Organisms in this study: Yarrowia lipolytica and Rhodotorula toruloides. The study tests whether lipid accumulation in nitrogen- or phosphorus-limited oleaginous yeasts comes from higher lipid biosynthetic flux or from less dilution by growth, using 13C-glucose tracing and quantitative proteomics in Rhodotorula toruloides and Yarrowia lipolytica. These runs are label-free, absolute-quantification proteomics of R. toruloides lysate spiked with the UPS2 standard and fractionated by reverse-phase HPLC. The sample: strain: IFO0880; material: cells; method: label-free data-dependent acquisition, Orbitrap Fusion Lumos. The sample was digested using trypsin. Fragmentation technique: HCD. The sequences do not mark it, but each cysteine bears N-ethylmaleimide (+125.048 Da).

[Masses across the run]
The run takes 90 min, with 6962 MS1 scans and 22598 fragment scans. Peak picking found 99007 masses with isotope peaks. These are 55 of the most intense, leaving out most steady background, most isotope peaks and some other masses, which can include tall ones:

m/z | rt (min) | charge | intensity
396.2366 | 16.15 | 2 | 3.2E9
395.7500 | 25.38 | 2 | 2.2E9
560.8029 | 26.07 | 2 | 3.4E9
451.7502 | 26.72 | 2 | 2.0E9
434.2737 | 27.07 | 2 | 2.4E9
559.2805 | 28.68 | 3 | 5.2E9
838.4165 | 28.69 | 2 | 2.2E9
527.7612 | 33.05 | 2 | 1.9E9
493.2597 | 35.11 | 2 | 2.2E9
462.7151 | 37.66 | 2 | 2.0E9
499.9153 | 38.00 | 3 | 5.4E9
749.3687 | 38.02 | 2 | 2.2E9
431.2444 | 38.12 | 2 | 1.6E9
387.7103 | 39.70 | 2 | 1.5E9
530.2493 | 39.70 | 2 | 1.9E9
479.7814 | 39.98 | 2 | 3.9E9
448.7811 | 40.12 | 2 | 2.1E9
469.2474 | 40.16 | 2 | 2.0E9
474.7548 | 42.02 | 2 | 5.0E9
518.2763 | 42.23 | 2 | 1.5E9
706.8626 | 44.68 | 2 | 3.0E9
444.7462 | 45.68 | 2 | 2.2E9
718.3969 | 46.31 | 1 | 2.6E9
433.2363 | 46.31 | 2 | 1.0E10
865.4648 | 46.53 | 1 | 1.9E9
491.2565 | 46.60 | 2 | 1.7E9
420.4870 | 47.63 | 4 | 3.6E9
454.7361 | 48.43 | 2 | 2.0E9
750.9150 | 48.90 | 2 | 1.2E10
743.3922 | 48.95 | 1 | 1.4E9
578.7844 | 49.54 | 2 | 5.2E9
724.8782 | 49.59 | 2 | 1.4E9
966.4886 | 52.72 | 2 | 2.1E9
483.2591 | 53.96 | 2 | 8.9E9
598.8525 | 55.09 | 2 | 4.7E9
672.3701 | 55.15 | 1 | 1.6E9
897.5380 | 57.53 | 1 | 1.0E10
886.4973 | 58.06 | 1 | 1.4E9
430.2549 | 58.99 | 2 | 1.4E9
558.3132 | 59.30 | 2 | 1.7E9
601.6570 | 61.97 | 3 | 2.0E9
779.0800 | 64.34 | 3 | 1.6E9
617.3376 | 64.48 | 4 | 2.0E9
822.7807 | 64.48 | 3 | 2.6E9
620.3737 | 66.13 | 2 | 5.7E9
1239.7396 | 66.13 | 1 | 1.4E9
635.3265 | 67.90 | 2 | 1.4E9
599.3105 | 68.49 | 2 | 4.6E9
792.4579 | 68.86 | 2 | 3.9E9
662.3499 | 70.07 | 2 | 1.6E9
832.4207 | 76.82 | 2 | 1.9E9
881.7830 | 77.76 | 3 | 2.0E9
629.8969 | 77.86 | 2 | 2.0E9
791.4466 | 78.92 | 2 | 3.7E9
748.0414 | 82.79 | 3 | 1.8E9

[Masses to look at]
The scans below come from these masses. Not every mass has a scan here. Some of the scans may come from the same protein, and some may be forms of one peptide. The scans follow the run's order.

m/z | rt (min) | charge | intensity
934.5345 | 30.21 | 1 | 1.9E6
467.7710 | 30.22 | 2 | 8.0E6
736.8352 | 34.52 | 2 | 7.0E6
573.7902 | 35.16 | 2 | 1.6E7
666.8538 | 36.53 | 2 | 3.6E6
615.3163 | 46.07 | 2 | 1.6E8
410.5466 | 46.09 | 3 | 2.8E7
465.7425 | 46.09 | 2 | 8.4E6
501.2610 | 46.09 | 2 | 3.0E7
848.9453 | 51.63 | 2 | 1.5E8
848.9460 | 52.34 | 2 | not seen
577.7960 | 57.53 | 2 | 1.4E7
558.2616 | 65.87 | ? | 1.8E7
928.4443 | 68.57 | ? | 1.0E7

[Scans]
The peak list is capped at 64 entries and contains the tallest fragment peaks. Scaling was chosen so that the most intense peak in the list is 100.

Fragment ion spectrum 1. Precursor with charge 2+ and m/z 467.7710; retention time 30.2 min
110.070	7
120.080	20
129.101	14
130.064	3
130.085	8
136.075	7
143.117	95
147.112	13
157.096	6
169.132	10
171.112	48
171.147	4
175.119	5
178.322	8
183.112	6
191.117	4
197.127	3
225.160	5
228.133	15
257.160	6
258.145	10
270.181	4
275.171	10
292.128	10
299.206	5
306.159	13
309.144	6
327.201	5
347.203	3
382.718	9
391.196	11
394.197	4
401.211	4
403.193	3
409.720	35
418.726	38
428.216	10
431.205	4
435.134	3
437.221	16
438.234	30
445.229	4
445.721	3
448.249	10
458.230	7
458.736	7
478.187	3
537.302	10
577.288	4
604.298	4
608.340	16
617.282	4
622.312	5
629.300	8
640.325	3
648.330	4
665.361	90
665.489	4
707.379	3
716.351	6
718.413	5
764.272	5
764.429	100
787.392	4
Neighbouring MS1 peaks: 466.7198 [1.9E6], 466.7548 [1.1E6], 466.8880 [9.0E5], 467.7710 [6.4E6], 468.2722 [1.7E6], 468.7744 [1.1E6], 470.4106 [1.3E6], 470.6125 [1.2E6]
Marked peaks: 129.101 y1-H2O | 130.085 y1-NH3 | 136.075 immonium Y | 143.117 a2 | 147.112 y1 | 157.096 int(VG) | 171.112 b2 | 228.133 int(VGA) | 257.160 y2-H2O | 258.145 y2-NH3 | 270.181 b3 | 275.171 y2 | 292.128 int(YQ) | 299.206 a4 | 327.201 b4 | 382.718 y7++ | 391.196 int(VYQ) | 438.234 y3 | 537.302 y4 | 608.340 y5 | 648.330 y6-NH3 | 665.361 y6 | 764.429 y7
Suggested sequence: AVVGAVYQK (secure, 99%)

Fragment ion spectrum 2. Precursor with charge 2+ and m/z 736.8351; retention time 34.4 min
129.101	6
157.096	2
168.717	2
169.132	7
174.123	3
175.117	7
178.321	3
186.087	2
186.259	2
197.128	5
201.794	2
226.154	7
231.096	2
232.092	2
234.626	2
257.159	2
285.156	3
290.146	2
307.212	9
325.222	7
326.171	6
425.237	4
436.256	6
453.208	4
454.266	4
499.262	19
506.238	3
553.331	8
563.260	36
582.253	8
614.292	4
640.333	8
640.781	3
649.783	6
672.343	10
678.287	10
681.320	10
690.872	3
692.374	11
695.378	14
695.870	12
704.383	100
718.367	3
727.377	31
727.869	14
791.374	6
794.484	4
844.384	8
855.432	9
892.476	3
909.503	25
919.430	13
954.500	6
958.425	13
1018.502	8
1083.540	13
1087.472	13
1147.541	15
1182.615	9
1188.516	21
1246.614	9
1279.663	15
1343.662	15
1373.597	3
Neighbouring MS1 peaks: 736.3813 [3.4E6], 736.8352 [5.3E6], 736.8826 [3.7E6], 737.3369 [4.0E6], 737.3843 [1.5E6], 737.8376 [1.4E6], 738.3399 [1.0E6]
Marked peaks: 129.101 a2 | 157.096 b2 | 175.117 y1 | 257.159 a3 | 285.156 b3 | 290.146 y2 | 453.208 y3 | 582.253 y4 | 649.783 y10-H2O++ | 681.320 y5 | 844.384 y6 | 958.425 y7 | 1087.472 y8 | 1188.516 y9 | 1373.597 y11
Suggested sequence: VGQTENYVEYDR (secure, 99%)
Likely also present: KPVEVQLDGPSM[Oxidation]R, charge 2, m/z 736.38; its peaks: 226.154 b2 | 325.222 b3 | 454.266 b4 | 506.238 y4 | 553.331 b5 | 563.260 y5 | 678.287 y6 | 791.374 y7 | 909.503 b8 | 919.430 y8 | 1018.502 y9 | 1147.541 y10 | 1246.614 y11 | 1343.662 y12

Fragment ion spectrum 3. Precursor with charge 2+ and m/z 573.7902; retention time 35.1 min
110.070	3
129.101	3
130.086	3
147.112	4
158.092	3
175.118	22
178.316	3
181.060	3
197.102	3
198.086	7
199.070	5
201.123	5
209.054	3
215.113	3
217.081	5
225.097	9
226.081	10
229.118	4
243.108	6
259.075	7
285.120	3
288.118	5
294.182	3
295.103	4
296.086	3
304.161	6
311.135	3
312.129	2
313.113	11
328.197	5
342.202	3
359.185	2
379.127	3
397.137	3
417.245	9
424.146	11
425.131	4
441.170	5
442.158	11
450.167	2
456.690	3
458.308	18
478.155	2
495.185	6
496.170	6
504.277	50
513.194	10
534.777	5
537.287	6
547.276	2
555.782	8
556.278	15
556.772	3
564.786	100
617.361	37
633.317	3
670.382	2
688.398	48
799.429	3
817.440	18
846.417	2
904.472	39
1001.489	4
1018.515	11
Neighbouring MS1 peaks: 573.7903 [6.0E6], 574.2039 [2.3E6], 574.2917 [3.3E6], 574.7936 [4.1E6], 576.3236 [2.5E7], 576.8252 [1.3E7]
Marked peaks: 158.092 y1-NH3 | 175.118 y1 | 199.070 int(SE-H2O) | 201.123 int(LS) | 215.113 a2 | 217.081 int(SE) | 225.097 b2-H2O | 226.081 b2-NH3 | 243.108 b2 | 288.118 int(SEA) | 304.161 y2 | 312.129 b3-H2O | 313.113 b3-NH3 | 417.245 y3 | 441.170 b4-H2O | 442.158 b4-NH3 | 504.277 y4 | 513.194 b5-NH3 | 564.786 p-H2O++ | 617.361 y5 | 670.382 y6-H2O | 688.398 y6 | 799.429 y7-H2O | 817.440 y7 | 904.472 y8 | 1001.489 y9-NH3 | 1018.515 y9
Suggested sequence: QNSEALSLER (secure, 99%)

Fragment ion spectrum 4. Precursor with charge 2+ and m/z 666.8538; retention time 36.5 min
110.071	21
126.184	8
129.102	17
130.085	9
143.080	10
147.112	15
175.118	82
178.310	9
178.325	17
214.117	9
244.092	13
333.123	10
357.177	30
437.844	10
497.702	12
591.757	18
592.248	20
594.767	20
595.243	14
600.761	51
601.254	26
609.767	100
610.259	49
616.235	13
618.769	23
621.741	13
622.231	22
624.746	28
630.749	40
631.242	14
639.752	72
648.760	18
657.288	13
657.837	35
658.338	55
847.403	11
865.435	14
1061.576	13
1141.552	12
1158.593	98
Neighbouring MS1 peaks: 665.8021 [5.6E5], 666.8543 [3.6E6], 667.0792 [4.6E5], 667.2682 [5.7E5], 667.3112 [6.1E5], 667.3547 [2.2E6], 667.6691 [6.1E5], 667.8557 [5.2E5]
Marked peaks: none
Suggested sequence: none found

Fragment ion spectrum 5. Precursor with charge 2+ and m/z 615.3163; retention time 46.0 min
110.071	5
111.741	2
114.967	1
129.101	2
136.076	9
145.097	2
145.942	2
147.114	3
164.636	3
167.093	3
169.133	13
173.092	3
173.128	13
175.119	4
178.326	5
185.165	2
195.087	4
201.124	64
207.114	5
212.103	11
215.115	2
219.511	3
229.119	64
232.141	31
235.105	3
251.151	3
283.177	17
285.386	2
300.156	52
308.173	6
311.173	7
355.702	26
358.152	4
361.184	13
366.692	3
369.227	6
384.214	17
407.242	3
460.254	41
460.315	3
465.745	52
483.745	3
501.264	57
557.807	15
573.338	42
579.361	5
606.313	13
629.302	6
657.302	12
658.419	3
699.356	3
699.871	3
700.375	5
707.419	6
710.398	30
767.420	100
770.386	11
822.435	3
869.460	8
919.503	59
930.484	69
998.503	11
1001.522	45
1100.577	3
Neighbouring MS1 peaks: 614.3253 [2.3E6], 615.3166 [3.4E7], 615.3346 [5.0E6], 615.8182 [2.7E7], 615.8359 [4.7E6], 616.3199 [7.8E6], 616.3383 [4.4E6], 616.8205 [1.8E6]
Marked peaks: 110.071 immonium H | 136.076 immonium Y | 167.093 int(GH-CO) | 175.119 y1 | 195.087 int(GH) | 201.124 a2 | 215.115 y2-NH3 | 229.119 b2 | 232.141 y2 | 251.151 int(HL) | 300.156 b3 | 308.173 int(GHL) | 355.702 y6++ | 358.152 int(YGH) | 361.184 y3 | 384.214 y7++ | 407.242 int(GHLV) | 460.254 y4 | 465.745 y8++ | 501.264 y9++ | 557.807 y10++ | 573.338 y5 | 606.313 p-H2O++ | 657.302 b6 | 710.398 y6 | 767.420 y7 | 770.386 b7 | 869.460 b8 | 930.484 y8 | 998.503 b9 | 1001.522 y9
Suggested sequence: DLAYGHLVEGR (secure, 99%)

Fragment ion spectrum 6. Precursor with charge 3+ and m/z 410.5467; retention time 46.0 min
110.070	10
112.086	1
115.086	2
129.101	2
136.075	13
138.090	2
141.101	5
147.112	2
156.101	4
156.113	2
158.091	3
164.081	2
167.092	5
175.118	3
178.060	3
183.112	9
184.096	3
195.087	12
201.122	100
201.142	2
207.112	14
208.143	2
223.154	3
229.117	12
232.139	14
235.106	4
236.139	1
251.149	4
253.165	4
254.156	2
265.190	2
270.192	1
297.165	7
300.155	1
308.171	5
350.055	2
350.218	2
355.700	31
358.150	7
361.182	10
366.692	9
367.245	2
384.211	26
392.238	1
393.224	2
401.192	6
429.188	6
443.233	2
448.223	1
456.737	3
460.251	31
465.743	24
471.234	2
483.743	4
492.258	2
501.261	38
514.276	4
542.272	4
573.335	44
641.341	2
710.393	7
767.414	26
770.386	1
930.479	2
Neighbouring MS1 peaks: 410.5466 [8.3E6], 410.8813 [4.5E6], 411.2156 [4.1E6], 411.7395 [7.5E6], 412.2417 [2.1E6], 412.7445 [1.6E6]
Same neutral mass as scan 5, in a different charge state and at about the same time. Recurring here: that scan's y5, y6, y6++, y7, y7++, y8, y8++ and y9++.
Marked peaks: 110.070 immonium H | 112.086 immonium R-NH3 | 136.075 immonium Y | 158.091 y1-NH3 | 167.092 int(GH-CO) | 175.118 y1 | 195.087 int(GH) | 201.122 a2 | 207.112 int(AY-CO) | 223.154 int(HL-CO) | 229.117 b2 | 232.139 y2 | 235.106 int(AY) | 251.149 int(HL) | 300.155 b3 | 308.171 int(GHL) | 350.218 int(HLV) | 355.700 y6++ | 358.150 int(YGH) | 361.182 y3 | 384.211 y7++ | 429.188 int(AYGH) | 456.737 y8-H2O++ | 460.251 y4 | 465.743 y8++ | 471.234 int(YGHL) | 492.258 y9-H2O++ | 501.261 y9++ | 573.335 y5 | 710.393 y6 | 767.414 y7 | 770.386 b7 | 930.479 y8
Suggested sequence: DLAYGHLVEGR (secure, 99%)

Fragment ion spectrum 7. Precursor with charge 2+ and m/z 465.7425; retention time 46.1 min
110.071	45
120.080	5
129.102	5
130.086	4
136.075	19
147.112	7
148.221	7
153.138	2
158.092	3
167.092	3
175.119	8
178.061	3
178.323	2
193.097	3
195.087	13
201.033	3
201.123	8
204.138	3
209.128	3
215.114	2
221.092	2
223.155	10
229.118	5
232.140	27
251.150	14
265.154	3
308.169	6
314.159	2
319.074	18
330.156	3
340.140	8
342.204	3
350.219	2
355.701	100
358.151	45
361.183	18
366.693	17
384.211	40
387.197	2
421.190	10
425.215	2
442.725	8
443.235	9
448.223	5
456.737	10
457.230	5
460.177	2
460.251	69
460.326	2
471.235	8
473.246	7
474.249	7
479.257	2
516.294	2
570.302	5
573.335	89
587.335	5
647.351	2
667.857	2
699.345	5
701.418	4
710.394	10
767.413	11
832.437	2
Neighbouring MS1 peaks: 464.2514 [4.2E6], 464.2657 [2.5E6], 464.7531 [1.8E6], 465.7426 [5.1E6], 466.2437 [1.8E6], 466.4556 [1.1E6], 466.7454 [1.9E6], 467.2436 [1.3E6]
Compared with scan 5, this peptide measures about 299.15 Da lighter. The two peak together, so the shorter may have broken off the longer in the ion source. The peaks in common include that scan's y2, y3, y4, y5, y6, y6++, y7 and y7++. Shifted by that mass: that scan's b6 to 358.151 (b3 here), b7 to 471.235 (b4 here), b8 to 570.302 (b5 here), b9 to 699.345 (b6 here).
Marked peaks: 110.071 immonium H | 136.075 immonium Y | 158.092 y1-NH3 | 167.092 int(GH-CO) | 175.119 y1 | 193.097 a2 | 195.087 int(GH) | 201.123 int(VE-CO) | 215.114 y2-NH3 | 221.092 b2 | 223.155 int(HL-CO) | 229.118 int(VE) | 232.140 y2 | 251.150 int(HL) | 308.169 int(GHL) | 330.156 a3 | 340.140 b3-H2O | 342.204 int(LVE) | 350.219 int(HLV) | 355.701 y6++ | 358.151 b3 | 361.183 y3 | 384.211 y7++ | 456.737 p-H2O++ | 457.230 p-NH3++ | 460.251 y4 | 471.235 b4 | 479.257 int(HLVE) | 570.302 b5 | 573.335 y5 | 699.345 b6 | 710.394 y6 | 767.413 y7
Suggested sequence: YGHLVEGR (secure, 99%)

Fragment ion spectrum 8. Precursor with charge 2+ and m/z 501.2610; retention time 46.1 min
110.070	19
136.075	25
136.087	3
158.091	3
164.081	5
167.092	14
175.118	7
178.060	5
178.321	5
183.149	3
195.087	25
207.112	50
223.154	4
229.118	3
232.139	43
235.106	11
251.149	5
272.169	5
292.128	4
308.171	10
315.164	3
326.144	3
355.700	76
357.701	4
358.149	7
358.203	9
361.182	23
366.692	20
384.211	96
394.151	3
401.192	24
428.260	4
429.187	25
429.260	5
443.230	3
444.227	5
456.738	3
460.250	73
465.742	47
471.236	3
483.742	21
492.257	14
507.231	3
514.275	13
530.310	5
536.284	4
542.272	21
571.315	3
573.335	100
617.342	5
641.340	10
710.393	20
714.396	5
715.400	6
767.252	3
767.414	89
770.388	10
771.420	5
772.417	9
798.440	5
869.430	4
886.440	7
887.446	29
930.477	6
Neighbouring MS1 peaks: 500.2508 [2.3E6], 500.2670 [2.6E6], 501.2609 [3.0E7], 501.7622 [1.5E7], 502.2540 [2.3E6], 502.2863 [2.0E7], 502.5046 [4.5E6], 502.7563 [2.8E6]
Relative to scan 7, the neutral mass is about 71.04 Da heavier. The two peak together, so the shorter may have broken off the longer in the ion source. Recurring here: that scan's y2, y3, y4, y5, y6, y6++, y7 and y7++. Shifted by that mass: that scan's b2 to 292.128 (b3 here), b3 to 429.187 (b4 here), b4 to 542.272 (b5 here), b5 to 641.340 (b6 here), b6 to 770.388 (b7 here).
Marked peaks: 110.070 immonium H | 136.075 immonium Y | 158.091 y1-NH3 | 167.092 int(GH-CO) | 175.118 y1 | 195.087 int(GH) | 207.112 a2 | 223.154 int(HL-CO) | 229.118 int(VE) | 232.139 y2 | 235.106 b2 | 251.149 int(HL) | 292.128 b3 | 308.171 int(GHL) | 355.700 y6++ | 358.149 int(YGH) | 361.182 y3 | 384.211 y7++ | 401.192 a4 | 429.187 b4 | 456.738 y8-H2O++ | 460.250 y4 | 465.742 y8++ | 471.236 int(YGHL) | 492.257 p-H2O++ | 514.275 a5 | 542.272 b5 | 573.335 y5 | 641.340 b6 | 710.393 y6 | 767.414 y7 | 770.388 b7 | 930.477 y8
Suggested sequence: AYGHLVEGR (secure, 99%)

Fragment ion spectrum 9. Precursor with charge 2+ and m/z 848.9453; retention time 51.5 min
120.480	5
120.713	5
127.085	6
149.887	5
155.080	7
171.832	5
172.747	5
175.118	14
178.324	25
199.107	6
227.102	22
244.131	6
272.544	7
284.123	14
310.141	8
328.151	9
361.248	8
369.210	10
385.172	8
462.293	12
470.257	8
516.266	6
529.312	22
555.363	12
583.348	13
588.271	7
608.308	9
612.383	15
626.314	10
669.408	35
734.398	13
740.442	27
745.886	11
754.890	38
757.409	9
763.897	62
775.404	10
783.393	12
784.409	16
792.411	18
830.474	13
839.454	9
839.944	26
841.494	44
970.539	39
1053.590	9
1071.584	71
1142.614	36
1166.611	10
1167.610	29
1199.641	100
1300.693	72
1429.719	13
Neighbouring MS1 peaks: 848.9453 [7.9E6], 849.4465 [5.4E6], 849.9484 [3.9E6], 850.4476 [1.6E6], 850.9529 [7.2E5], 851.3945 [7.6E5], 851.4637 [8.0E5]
Marked peaks: 155.080 int(GP) | 175.118 y1 | 199.107 int(PE-CO) | 227.102 int(PE) | 284.123 int(GPE) | 310.141 int(PET-H2O) | 328.151 int(PET) | 385.172 int(GPET) | 555.363 y5 | 608.308 b7-H2O | 612.383 y6 | 626.314 b7 | 669.408 y7 | 740.442 y8 | 754.890 y16-H2O++ | 763.897 y16++ | 783.393 y17-H2O++ | 792.411 y17++ | 839.944 p-H2O++ | 841.494 y9 | 970.539 y10 | 1071.584 y11 | 1142.614 y12 | 1199.641 y13 | 1300.693 y14 | 1429.719 y15
Suggested sequence: LGPETGATETAGGPGLIR (secure, 99%)

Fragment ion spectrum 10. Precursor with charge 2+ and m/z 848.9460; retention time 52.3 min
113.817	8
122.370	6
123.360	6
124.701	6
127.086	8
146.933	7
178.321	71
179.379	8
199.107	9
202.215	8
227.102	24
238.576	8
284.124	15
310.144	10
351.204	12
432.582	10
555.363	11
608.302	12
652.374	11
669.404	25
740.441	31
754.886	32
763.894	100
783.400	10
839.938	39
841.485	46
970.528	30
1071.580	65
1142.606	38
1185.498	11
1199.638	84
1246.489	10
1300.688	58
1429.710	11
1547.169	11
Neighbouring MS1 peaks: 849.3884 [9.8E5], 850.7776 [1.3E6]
Same precursor as scan 9. The peaks in common include that scan's y9, y10, y11, y12, y13, y14, y15 and y16++.
Marked peaks: 199.107 int(PE-CO) | 227.102 int(PE) | 284.124 int(GPE) | 555.363 y5 | 608.302 b7-H2O | 652.374 y7-NH3 | 669.404 y7 | 740.441 y8 | 754.886 y16-H2O++ | 763.894 y16++ | 783.400 y17-H2O++ | 839.938 p-H2O++ | 841.485 y9 | 970.528 y10 | 1071.580 y11 | 1142.606 y12 | 1199.638 y13 | 1300.688 y14 | 1429.710 y15
Suggested sequence: LGPETGATETAGGPGLIR (secure, 99%)

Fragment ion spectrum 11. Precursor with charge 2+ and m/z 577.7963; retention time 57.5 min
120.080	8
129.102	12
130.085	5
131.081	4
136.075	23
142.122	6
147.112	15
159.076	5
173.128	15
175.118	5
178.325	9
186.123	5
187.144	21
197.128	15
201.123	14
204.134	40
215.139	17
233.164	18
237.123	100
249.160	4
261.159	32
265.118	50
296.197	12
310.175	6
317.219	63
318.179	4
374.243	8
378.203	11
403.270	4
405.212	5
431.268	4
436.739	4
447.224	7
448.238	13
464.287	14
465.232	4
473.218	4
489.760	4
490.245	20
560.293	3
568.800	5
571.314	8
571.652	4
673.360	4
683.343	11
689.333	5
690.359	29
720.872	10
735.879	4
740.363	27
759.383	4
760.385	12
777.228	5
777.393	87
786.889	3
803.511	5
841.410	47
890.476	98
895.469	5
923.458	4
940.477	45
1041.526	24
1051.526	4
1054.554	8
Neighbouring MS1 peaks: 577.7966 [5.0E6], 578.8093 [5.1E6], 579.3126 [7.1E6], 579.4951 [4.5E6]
Marked peaks: 136.075 immonium Y | 173.128 int(LS-CO) | 175.118 y1 | 201.123 int(LS) | 237.123 a2 | 265.118 b2 | 378.203 b3 | 436.739 y8-H2O++ | 447.224 b4-H2O | 465.232 b4 | 473.218 y4-NH3 | 490.245 y4 | 690.359 y6 | 759.383 y7-H2O | 777.393 y7 | 890.476 y8
Suggested sequence: TYLSLSPMSR (favoured, 80%)

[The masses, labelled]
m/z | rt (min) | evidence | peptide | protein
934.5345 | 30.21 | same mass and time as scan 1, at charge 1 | AVVGAVYQK | Large ribosomal subunit protein mL44 (A0A0K3CD55)
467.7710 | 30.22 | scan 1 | AVVGAVYQK | Large ribosomal subunit protein mL44 (A0A0K3CD55)
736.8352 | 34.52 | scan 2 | VGQTENYVEYDR | Pre-mRNA-splicing factor SLU7 (A0A2T0AEN5)
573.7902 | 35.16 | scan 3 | QNSEALSLER | protein-tyrosine-phosphatase (A0A2T0A857)
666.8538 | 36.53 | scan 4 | not assigned | -
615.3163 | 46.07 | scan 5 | DLAYGHLVEGR | Large ribosomal subunit protein mL44 (A0A0K3CD55)
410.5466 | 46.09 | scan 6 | DLAYGHLVEGR | Large ribosomal subunit protein mL44 (A0A0K3CD55)
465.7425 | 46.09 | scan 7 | YGHLVEGR | Large ribosomal subunit protein mL44 (A0A0K3CD55)
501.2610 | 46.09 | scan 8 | AYGHLVEGR | Large ribosomal subunit protein mL44 (A0A0K3CD55)
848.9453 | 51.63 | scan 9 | LGPETGATETAGGPGLIR | Large ribosomal subunit protein mL44 (A0A0K3CD55)
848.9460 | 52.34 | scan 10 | LGPETGATETAGGPGLIR | Large ribosomal subunit protein mL44 (A0A0K3CD55)
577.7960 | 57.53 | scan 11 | TYLSLSPMSR (uncertain) | protein-tyrosine-phosphatase (A0A2T0A857), if the peptide is right
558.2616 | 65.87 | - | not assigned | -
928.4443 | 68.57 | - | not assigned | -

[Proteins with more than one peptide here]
- Scans 1, 5, 6, 7, 8, 9 and 10: 5 peptides of Large ribosomal subunit protein mL44 (FGENESH: predicted gene_4.149, A0A0K3CD55). These scans cover residues 297-307, 313-330 and 355-363 of its 510 residues.